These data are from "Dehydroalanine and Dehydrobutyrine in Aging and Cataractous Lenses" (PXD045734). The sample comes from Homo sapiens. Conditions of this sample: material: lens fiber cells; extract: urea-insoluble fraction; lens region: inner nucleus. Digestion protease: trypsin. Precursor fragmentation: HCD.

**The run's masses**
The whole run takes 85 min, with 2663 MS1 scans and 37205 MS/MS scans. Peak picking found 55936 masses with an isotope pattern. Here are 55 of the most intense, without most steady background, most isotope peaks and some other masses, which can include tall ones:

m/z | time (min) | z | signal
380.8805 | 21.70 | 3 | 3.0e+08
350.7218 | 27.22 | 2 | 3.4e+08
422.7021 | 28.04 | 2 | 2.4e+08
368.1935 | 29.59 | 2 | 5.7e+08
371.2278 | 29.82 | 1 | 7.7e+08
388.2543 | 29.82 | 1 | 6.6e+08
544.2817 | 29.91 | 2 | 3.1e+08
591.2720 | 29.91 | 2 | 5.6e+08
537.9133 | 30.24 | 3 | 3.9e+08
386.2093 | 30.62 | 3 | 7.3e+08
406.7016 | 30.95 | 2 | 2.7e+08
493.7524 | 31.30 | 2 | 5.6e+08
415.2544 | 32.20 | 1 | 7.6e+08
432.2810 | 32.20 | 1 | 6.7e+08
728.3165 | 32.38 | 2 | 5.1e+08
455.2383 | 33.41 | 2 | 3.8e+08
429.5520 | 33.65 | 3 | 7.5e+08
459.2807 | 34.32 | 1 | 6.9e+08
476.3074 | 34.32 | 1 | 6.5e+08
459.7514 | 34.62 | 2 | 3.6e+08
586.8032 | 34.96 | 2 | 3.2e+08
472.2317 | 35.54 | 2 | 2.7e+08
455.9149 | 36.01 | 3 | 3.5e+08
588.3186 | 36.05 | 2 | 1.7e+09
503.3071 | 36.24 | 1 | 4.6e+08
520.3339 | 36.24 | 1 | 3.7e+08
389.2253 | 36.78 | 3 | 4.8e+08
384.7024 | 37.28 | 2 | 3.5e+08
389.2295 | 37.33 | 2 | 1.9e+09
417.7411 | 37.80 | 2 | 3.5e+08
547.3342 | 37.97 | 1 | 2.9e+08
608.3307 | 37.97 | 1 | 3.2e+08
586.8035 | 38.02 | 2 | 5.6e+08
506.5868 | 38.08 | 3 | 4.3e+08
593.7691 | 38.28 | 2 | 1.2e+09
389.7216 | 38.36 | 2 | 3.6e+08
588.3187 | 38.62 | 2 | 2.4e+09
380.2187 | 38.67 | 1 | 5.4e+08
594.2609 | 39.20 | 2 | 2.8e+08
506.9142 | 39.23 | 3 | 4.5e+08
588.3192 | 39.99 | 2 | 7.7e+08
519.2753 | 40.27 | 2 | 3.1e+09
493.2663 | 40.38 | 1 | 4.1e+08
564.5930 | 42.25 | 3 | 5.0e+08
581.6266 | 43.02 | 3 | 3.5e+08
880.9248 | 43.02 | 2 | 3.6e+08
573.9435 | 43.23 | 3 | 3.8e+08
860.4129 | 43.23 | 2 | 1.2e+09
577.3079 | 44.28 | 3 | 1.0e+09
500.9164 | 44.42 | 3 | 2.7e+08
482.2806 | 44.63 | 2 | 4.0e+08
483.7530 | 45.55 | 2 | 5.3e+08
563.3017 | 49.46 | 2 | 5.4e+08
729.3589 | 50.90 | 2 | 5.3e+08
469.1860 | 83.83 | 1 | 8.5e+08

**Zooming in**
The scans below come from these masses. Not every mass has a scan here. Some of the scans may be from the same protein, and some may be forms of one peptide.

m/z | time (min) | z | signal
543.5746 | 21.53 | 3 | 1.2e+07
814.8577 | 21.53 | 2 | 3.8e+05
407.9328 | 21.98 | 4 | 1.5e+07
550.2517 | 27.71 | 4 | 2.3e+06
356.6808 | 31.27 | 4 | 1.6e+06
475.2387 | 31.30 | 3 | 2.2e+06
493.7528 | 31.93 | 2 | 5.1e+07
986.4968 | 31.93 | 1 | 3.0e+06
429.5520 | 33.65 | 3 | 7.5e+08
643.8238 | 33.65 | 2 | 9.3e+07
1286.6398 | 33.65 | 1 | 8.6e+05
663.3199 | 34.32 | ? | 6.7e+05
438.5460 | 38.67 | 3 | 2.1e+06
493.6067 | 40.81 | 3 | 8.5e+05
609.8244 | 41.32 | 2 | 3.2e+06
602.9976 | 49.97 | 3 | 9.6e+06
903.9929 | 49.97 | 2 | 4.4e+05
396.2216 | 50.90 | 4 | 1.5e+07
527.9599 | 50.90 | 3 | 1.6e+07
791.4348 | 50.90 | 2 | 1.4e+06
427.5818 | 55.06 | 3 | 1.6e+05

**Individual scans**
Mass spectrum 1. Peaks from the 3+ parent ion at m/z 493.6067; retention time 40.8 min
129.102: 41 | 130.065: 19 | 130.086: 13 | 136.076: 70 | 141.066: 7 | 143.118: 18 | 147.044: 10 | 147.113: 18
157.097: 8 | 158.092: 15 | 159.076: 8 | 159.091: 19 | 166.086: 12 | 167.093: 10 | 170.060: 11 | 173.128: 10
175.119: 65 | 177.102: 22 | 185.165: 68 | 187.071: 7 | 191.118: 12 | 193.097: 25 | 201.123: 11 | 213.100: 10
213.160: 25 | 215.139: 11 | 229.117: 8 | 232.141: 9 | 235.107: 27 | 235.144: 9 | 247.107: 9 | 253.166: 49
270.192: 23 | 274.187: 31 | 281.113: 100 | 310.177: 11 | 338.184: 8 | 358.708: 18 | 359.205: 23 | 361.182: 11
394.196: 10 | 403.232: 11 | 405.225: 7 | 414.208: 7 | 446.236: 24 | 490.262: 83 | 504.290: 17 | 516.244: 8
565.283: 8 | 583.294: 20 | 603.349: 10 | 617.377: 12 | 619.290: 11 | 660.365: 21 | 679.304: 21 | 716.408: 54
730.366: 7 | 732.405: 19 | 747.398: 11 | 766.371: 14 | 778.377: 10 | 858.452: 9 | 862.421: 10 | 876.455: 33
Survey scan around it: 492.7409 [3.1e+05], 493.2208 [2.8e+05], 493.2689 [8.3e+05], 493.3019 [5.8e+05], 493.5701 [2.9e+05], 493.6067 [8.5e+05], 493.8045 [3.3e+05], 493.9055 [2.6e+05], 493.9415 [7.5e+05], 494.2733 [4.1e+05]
Peaks accounted for:
y1-NH3	158.092
y1	175.119
y2	274.187
y3	403.232
b3	405.225
y4	490.262
b4	504.290
y5	603.349
b5	617.377
y6	660.365
y7-NH3	730.366
b6	732.405
y7	747.398
b8-H2O	858.452
y8	862.421
b8	876.455
Best match: FRTVLDSGISEVR (0.99)

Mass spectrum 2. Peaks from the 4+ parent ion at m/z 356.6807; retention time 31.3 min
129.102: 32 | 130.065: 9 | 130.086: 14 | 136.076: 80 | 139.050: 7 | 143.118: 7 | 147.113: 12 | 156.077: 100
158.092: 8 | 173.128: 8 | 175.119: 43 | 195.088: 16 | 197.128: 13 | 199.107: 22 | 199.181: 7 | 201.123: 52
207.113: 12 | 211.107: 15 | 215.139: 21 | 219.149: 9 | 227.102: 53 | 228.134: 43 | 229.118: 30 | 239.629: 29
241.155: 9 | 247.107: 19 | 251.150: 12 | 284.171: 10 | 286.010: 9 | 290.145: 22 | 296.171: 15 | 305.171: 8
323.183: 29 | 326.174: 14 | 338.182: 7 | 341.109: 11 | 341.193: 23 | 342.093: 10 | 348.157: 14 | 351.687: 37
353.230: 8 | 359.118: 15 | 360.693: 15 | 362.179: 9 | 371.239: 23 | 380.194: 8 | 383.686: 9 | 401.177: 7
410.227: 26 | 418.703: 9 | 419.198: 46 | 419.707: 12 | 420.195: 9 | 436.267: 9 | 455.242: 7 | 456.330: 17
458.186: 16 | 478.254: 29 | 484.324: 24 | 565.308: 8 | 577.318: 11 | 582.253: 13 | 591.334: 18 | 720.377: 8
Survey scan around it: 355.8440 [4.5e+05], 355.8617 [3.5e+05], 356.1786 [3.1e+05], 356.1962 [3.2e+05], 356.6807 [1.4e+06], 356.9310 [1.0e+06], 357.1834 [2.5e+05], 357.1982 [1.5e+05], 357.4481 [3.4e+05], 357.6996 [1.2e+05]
Peaks accounted for:
y1	156.077
b2-NH3	211.107
b2	228.134
y4(2+)	239.629
y2	284.171
y5(2+)	296.171
y3-H2O	323.183
y3	341.193
y6-H2O(2+)	351.687
internal-QDD	359.118
y6(2+)	360.693
internal-EIH-H2O	362.179
internal-EIH	380.194
y7(2+)	410.227
internal-IHGK	436.267
b4	458.186
y4	478.254
y5	591.334
y6	720.377
Best match: VQDDFVEIHGKH (0.99)

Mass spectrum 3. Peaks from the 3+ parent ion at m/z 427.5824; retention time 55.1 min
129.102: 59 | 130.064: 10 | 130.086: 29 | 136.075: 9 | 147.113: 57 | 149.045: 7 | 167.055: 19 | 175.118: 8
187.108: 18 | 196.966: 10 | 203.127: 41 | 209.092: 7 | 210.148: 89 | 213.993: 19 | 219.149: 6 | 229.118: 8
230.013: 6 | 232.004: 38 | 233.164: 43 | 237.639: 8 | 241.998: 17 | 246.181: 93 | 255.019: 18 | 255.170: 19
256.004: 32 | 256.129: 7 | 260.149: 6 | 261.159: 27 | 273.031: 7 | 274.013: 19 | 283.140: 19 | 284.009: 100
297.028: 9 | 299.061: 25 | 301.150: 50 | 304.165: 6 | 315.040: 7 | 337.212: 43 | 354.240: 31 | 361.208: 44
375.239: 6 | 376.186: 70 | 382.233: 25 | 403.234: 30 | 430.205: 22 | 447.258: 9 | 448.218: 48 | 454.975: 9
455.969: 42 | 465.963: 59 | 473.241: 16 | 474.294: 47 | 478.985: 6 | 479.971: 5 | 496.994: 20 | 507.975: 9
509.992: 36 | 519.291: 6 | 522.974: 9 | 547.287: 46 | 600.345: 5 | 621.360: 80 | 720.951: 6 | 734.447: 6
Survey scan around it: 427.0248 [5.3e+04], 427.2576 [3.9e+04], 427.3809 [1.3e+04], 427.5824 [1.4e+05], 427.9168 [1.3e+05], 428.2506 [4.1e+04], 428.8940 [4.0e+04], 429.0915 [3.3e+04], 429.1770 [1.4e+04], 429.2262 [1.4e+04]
Peaks accounted for:
y1-H2O	129.102
y1-NH3	130.086
y1	147.113
y2	246.181
b2-H2O	283.140
b2	301.150
y3	361.208
internal-KFV	375.239
internal-FLD	376.186
b3-H2O	430.205
b3	448.218
y4	474.294
a4	519.291
b4	547.287
y5	621.360
y6	734.447
Best match: (cam)-DKFVIFLDVK (0.60); or DK(cam)FVIFLDVK (0.10)
Localization is not certain.

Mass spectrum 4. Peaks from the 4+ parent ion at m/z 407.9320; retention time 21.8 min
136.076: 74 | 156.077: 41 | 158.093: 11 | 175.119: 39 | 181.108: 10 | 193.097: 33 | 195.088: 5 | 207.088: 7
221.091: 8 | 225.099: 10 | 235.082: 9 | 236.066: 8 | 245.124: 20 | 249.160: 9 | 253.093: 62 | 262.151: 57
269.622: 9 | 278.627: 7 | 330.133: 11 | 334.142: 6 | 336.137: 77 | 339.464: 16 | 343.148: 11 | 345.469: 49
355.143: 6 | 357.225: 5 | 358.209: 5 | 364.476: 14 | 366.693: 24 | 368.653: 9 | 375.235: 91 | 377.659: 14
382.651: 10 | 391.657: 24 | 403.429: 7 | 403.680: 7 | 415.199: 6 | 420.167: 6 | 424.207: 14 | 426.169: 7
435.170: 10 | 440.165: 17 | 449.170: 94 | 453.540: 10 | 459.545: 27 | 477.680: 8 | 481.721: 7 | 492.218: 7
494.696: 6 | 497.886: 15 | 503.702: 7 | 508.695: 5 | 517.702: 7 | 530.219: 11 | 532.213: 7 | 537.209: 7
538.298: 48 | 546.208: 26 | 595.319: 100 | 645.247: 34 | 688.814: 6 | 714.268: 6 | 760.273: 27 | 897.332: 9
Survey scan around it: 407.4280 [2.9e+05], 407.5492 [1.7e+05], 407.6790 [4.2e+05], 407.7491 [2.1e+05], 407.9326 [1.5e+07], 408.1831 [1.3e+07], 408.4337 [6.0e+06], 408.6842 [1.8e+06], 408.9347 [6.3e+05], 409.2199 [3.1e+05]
Peaks accounted for:
Y immonium	136.076
y1-NH3	158.093
y1	175.119
internal-GY-CO	193.097
internal-HG	195.088
internal-GY	221.091
a2	225.099
b2-H2O	235.082
b2-NH3	236.066
y2-NH3	245.124
b2	253.093
y2	262.151
b4(2+)	269.622
b5(2+)	334.142
b8(3+)	345.469
y3-H2O	357.225
y3-NH3	358.209
b9(3+)	364.476
y6(2+)	366.693
y3	375.235
b6-H2O(2+)	382.651
b6(2+)	391.657
p-H2O(4+)	403.429
p-H2O(4+) M+1	403.680
y7-H2O(2+)	415.199
y7(2+)	424.207
b7-H2O(2+)	440.165
b7(2+)	449.170
y11(3+)	459.545
y8(2+)	481.721
y12(3+)	497.886
b8-H2O(2+)	508.695
b8(2+)	517.702
internal-N(deam)ERQ(deam)	530.219
b9-H2O(2+)	537.209
y4	538.298
b9(2+)	546.208
y5	595.319
y11(2+)	688.814
b7	897.332
Best match: HN(deam)ERQ(deam)DDHGYISR (0.90)

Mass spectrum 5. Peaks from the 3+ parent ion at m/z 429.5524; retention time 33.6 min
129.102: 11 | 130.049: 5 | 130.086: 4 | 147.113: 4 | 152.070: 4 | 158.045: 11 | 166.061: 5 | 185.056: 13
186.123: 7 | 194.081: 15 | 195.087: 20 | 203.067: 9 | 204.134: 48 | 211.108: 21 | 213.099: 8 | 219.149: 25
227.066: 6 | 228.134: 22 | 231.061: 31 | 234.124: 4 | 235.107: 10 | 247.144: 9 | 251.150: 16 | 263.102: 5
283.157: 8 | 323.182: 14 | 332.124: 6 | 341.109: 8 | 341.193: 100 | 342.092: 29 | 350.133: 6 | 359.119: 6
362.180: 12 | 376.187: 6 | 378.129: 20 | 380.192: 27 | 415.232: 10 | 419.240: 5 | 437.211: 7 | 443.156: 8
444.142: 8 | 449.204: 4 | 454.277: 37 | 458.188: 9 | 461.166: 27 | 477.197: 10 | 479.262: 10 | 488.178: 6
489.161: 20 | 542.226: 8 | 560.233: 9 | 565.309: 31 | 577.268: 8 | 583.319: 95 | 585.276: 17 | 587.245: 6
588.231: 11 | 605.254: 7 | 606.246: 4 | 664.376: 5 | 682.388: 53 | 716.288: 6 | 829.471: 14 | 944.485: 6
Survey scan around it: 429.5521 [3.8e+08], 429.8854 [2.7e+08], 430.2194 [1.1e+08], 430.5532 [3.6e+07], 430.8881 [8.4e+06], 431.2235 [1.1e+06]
Relative to scan 2, this peptide measures about 137.06 Da lighter. Shared peaks include scan 2's b2 and b4. Moved by the same mass: scan 2's y2 to 147.113 (y1 here), y3 to 204.134 (y2 here), y4 to 341.193 (y3 here), y5 to 454.277 (y4 here), y6 to 583.319 (y5 here).
Peaks accounted for:
y1-H2O	129.102
y1-NH3	130.086
y1	147.113
y2-H2O	186.123
internal-HG	195.087
internal-DD-CO	203.067
y2	204.134
b2-NH3	211.108
internal-FV-CO	219.149
b2	228.134
internal-DD	231.061
internal-DF-CO	235.107
internal-FV	247.144
internal-IH	251.150
internal-DF	263.102
y5-H2O(2+)	283.157
y3-H2O	323.182
y3	341.193
internal-QDD	359.119
internal-EIH-H2O	362.180
internal-FVE	376.187
internal-DDF	378.129
internal-EIH	380.192
y7(2+)	415.232
internal-EIHG	437.211
y4	454.277
b4	458.188
internal-DDFV	477.197
internal-VEIH	479.262
y5-H2O	565.309
y5	583.319
y10-H2O(2+)	585.276
b5-H2O	587.245
b5-NH3	588.231
b5	605.254
y6-H2O	664.376
y6	682.388
y8	944.485
Best match: VQDDFVEIHGK (0.99)

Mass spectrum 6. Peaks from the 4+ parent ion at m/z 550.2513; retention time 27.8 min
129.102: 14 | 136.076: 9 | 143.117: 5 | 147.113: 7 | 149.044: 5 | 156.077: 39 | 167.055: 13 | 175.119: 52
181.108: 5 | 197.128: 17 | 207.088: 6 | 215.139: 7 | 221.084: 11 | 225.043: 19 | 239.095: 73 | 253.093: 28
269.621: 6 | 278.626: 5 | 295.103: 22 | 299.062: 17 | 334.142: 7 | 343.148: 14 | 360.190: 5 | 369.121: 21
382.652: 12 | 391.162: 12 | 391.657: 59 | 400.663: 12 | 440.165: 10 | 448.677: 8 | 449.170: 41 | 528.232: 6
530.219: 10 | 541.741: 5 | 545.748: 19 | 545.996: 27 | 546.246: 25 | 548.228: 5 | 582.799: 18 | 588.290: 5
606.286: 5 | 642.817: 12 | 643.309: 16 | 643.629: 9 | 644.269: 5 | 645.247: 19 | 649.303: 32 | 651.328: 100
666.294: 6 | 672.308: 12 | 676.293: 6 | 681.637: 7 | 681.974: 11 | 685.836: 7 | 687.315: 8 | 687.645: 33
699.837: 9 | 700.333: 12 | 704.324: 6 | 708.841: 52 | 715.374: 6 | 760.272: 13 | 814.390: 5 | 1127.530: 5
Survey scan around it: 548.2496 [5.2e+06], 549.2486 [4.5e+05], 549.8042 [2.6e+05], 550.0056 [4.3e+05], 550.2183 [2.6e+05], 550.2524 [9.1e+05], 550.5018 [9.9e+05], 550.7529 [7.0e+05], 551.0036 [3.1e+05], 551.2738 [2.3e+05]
Against scan 4, this peptide measures about 569.28 Da heavier. The peaks in common include that scan's b2, b4(2+), b5(2+), b6(2+), b7(2+) and y1. Moved by the same mass, divided by the ion's charge: that scan's y6(2+) to 651.328 (y10(2+) here), y7(2+) to 708.841 (y11(2+) here), y11(3+) to 649.303 (y15(3+) here), y12(3+) to 687.645 (y16(3+) here).
Peaks accounted for:
Y immonium	136.076
y1	175.119
b2	253.093
b4(2+)	269.621
b5(2+)	334.142
b6-H2O(2+)	382.652
b6(2+)	391.657
b7-H2O(2+)	440.165
b7(2+)	449.170
internal-N(deam)ERQ(deam)	530.219
p-H2O(4+)	545.748
p-NH3(4+)	545.996
p-NH3(4+) M+1	546.246
y9(2+)	582.799
y4	588.290
y14(3+)	606.286
y10-NH3(2+)	642.817
y15(3+)	649.303
y10(2+)	651.328
y16(3+)	687.645
y11-H2O(2+)	699.837
y11-NH3(2+)	700.333
y11(2+)	708.841
y6-NH3	814.390
Best match: HN(deam)ERQ(deam)DDHGYISREFHR (0.65); or HN(deam)ERQDDHGYISREFHR selected as M+1 (0.30)
Deamidation and a 13C precursor both add about 1 Da.

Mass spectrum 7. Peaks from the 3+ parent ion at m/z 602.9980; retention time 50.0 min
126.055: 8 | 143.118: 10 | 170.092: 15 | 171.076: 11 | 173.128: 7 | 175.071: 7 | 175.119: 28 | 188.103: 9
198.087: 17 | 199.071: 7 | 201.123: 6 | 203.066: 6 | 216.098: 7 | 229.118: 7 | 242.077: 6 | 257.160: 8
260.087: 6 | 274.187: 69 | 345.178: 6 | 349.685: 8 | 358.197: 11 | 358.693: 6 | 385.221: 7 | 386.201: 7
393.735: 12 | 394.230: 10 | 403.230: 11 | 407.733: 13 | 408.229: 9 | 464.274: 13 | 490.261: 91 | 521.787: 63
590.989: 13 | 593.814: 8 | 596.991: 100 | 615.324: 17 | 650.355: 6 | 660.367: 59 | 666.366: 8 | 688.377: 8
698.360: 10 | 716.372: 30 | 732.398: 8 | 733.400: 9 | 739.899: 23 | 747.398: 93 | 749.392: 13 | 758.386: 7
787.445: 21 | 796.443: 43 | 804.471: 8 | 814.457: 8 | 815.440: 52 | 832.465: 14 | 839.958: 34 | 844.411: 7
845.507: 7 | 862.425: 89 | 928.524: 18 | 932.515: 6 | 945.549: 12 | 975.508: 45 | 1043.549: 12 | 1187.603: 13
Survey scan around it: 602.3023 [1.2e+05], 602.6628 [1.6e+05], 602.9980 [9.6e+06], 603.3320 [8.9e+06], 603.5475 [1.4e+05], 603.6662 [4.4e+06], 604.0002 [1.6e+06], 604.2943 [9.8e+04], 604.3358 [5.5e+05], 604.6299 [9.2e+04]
Relative to scan 1, this peptide measures about 328.17 Da heavier. The peaks in common include scan 1's y1, y2, y3, y4, y6, y7 and y8. Shifted by that mass: scan 1's b3 to 733.400 (b6 here), b4 to 832.465 (b7 here), b5 to 945.549 (b8 here).
Peaks accounted for:
internal-SL-CO	173.128
internal-DS-CO	175.071
y1	175.119
a2	188.103
b2-H2O	198.087
b2-NH3	199.071
internal-SL	201.123
internal-DS	203.066
b2	216.098
internal-LD	229.118
internal-DSG-H2O	242.077
y2-NH3	257.160
internal-DSG	260.087
y2	274.187
internal-SGIS	345.178
b6-H2O(2+)	358.197
b6-NH3(2+)	358.693
y3-H2O	385.221
y3-NH3	386.201
y3	403.230
b7-H2O(2+)	407.733
b8-H2O(2+)	464.274
y4	490.261
b9-H2O(2+)	521.787
b11-H2O(2+)	593.814
p-H2O(3+)	596.991
b5-NH3	615.324
b12-H2O(2+)	650.355
y6	660.367
y12(2+)	666.366
b6-NH3	716.372
b6	733.400
y13(2+)	739.899
y7	747.398
b14-H2O(2+)	758.386
y14(2+)	796.443
a7	804.471
b7-H2O	814.457
b7-NH3	815.440
b7	832.465
y15(2+)	839.958
y8-H2O	844.411
y8	862.425
b8-NH3	928.524
b8	945.549
y9	975.508
b9-NH3	1043.549
b11-NH3	1187.603
Best match: QSLFRTVLDSGISEVR (0.99)

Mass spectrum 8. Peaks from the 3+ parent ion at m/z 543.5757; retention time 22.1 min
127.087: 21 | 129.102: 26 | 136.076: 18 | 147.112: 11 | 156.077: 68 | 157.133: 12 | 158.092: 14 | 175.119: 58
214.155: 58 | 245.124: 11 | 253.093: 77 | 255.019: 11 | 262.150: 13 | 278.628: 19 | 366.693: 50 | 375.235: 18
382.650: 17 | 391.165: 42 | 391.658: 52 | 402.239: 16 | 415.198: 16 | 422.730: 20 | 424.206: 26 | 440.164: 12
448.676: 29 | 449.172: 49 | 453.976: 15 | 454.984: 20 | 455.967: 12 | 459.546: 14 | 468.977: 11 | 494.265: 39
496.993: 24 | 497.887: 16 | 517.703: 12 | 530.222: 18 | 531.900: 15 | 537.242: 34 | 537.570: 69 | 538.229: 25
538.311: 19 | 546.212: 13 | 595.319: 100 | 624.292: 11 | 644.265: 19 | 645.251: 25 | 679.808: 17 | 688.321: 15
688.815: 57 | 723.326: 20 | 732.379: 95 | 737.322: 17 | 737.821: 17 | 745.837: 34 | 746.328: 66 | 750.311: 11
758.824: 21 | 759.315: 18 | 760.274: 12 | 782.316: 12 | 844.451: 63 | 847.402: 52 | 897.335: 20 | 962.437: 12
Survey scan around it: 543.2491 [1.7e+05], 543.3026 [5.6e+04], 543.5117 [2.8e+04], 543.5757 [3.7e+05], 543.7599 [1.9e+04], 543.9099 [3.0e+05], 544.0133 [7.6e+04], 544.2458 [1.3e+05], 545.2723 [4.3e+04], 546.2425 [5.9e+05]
The same neutral mass as scan 4, in a different charge state and at about the same time. Recurring here: that scan's y2, y3, y5, y6(2+), y7(2+), y11(2+), y11(3+) and y12(3+).
Peaks accounted for:
Y immonium	136.076
y1-NH3	158.092
y1	175.119
y2-NH3	245.124
b2	253.093
y2	262.150
y6(2+)	366.693
y3	375.235
b6-H2O(2+)	382.650
b6(2+)	391.658
y7-H2O(2+)	415.198
y7(2+)	424.206
b7-H2O(2+)	440.164
b7(2+)	449.172
y11(3+)	459.546
y12(3+)	497.887
b8(2+)	517.703
internal-N(deam)ERQ(deam)	530.222
y9-H2O(2+)	537.242
p-H2O(3+)	537.570
b9(2+)	546.212
y5	595.319
y10(2+)	624.292
y11-H2O(2+)	679.808
y11(2+)	688.815
y6	732.379
y12-H2O(2+)	737.322
y12-NH3(2+)	737.821
y12(2+)	746.328
b6	782.316
y7	847.402
b7	897.335
y8	962.437
Best match: HN(deam)ERQ(deam)DDHGYISR (0.98)

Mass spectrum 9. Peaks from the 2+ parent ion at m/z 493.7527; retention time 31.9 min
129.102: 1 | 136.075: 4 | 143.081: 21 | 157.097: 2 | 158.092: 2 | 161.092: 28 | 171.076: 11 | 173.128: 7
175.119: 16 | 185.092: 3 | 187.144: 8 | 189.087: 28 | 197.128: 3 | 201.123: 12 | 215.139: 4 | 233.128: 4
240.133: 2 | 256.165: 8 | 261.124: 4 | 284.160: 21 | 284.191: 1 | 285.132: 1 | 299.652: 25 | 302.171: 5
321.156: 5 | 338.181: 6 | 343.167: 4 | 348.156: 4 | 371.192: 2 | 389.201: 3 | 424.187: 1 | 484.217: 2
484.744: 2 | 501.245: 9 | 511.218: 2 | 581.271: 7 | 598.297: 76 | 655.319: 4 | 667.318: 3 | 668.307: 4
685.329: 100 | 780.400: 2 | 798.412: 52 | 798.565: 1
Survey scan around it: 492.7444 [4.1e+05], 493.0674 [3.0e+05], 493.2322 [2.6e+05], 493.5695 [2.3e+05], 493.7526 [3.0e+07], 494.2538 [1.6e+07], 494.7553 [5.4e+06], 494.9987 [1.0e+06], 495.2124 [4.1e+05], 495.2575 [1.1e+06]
Peaks accounted for:
Y immonium	136.075
internal-SP-CO	157.097
y1-NH3	158.092
a2	161.092
b2-H2O	171.076
internal-IS-CO	173.128
y1	175.119
internal-SP	185.092
internal-TI-CO	187.144
b2	189.087
internal-TI-H2O	197.128
internal-IS	201.123
internal-TI	215.139
internal-PY-CO	233.128
internal-PY	261.124
b3-H2O	284.160
y4(2+)	299.652
b3	302.171
y2-NH3	321.156
y2	338.181
y5(2+)	343.167
internal-SPY	348.156
b4-H2O	371.192
b4	389.201
internal-PYY	424.187
y3-NH3	484.217
p-H2O(2+)	484.744
y3	501.245
internal-SPYY	511.218
y4-NH3	581.271
y4	598.297
y5-H2O	667.318
y5-NH3	668.307
y5	685.329
y6-H2O	780.400
y6	798.412
Best match: STISPYYR (0.99)

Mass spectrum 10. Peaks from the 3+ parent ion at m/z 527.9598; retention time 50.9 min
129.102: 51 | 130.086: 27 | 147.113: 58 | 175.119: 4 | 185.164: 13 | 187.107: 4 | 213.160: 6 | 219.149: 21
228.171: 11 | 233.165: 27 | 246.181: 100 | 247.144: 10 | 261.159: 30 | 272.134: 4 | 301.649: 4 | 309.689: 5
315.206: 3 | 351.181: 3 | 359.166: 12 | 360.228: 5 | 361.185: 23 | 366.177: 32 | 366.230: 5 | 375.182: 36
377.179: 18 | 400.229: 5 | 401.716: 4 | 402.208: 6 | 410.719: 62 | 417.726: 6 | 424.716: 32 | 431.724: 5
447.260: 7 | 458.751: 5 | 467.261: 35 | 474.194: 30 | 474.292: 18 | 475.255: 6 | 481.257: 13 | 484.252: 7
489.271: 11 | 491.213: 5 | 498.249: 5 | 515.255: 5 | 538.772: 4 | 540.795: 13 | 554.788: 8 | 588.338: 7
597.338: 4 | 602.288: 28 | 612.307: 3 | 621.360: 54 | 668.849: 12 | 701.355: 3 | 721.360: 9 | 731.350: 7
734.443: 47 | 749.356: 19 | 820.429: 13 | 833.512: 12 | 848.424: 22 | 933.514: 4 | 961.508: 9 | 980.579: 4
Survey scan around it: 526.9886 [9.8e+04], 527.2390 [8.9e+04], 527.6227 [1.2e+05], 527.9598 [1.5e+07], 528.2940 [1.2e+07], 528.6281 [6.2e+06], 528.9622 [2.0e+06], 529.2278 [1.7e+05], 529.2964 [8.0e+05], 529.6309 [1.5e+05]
Peaks accounted for:
y1-H2O	129.102
y1-NH3	130.086
y1	147.113
internal-VI-CO	185.164
internal-VI	213.160
internal-FV-CO	219.149
y2-H2O	228.171
internal-IF-CO	233.165
y2	246.181
internal-FV	247.144
internal-IF	261.159
internal-DR	272.134
b5(2+)	301.649
b3	359.166
internal-FVI	360.228
b6-H2O(2+)	366.177
b6(2+)	375.182
internal-RDK	400.229
b7(2+)	424.716
b4	474.194
y4	474.292
internal-FLDV	475.255
b8(2+)	481.257
internal-IFLD	489.271
internal-DRDK	515.255
b9(2+)	554.788
b5	602.288
y5	621.360
b11(2+)	668.849
a6	721.360
b6-H2O	731.350
y6	734.443
b6	749.356
a7	820.429
y7	833.512
b7	848.424
a8	933.514
b8	961.508
y8	980.579
Best match: SDRDKFVIFLDVK (0.99)

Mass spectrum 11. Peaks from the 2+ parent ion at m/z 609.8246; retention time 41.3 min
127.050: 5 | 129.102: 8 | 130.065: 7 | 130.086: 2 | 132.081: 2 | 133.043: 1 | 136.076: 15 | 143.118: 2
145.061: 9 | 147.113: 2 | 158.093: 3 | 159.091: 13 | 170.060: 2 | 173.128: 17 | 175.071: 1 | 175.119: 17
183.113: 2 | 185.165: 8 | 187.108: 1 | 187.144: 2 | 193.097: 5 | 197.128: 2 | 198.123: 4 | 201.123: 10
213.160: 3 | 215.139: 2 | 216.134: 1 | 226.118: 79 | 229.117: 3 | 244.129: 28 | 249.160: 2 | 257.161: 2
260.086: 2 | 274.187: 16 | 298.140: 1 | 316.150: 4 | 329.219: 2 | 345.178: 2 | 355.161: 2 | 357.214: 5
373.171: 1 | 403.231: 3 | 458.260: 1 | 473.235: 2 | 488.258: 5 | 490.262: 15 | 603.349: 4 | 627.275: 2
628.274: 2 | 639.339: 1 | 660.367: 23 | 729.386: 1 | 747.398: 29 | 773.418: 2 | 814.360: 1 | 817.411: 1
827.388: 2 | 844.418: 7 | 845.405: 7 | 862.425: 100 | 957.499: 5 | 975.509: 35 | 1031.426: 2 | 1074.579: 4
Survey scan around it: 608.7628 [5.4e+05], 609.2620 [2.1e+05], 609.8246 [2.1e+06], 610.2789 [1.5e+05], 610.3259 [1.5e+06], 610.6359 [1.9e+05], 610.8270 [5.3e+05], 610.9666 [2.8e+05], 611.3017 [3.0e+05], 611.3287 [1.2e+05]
Against scan 1, this peptide measures about 260.16 Da lighter. The peaks in common include that scan's y1, y2, y3, y4, y5, y6, y7 and y8. Shifted by that mass: that scan's b3 to 145.061 (b1 here), b4 to 244.129 (b2 here), b5 to 357.214 (b3 here).
Peaks accounted for:
b1	145.061
y1-NH3	158.093
internal-IS-CO	173.128
y1	175.119
internal-IS-H2O	183.113
internal-VL-CO	185.165
internal-IS	201.123
internal-VL	213.160
a2	216.134
b2-H2O	226.118
internal-LD	229.117
b2	244.129
y2-NH3	257.161
internal-DSG	260.086
y2	274.187
internal-LDS-H2O	298.140
internal-LDS	316.150
a3	329.219
internal-SGIS	345.178
b3	357.214
internal-LDSG	373.171
y3	403.231
y4-NH3	473.235
y9(2+)	488.258
y4	490.262
y5	603.349
y6	660.367
y7	747.398
y8-H2O	844.418
y8-NH3	845.405
y8	862.425
y9-H2O	957.499
y9	975.509
y10	1074.579
Best match: (carb)-TVLDSGISEVR (0.85)

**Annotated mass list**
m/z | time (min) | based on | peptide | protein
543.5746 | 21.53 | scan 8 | HN(deam)ERQ(deam)DDHGYISR | CRYAA
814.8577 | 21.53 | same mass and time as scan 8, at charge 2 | HN(deam)ERQ(deam)DDHGYISR | CRYAA
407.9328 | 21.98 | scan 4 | HN(deam)ERQ(deam)DDHGYISR | CRYAA
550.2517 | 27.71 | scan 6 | HN(deam)ERQ(deam)DDHGYISREFHR (uncertain) | CRYAA
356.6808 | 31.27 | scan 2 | VQDDFVEIHGKH | CRYAA
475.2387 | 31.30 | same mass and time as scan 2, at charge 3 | VQDDFVEIHGKH | CRYAA
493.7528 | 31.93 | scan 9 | STISPYYR | CRYAA
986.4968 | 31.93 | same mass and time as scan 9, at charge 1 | STISPYYR | CRYAA
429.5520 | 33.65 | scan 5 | VQDDFVEIHGK | CRYAA
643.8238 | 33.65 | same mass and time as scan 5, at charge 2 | VQDDFVEIHGK | CRYAA
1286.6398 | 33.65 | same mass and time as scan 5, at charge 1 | VQDDFVEIHGK | CRYAA
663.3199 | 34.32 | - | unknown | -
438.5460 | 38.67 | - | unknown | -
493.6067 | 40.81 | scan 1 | FRTVLDSGISEVR | CRYAA
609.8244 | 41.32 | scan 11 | (carb)-TVLDSGISEVR | CRYAA
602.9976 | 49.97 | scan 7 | QSLFRTVLDSGISEVR | CRYAA
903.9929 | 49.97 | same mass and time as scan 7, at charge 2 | QSLFRTVLDSGISEVR | CRYAA
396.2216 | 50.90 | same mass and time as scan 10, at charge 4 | SDRDKFVIFLDVK | CRYAA
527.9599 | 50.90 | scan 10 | SDRDKFVIFLDVK | CRYAA
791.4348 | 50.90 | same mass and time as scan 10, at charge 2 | SDRDKFVIFLDVK | CRYAA
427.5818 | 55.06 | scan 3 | (cam)-DKFVIFLDVK (uncertain) | CRYAA, if the peptide is right

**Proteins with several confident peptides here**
- Scans 1, 2, 4, 5, 6, 7, 8, 9, 10 and 11: 9 peptides of Alpha-crystallin A chain (CRYAA, P02489). These scans cover residues 42-78 and 89-116 of its 173 residues. Scan 3 may belong here too.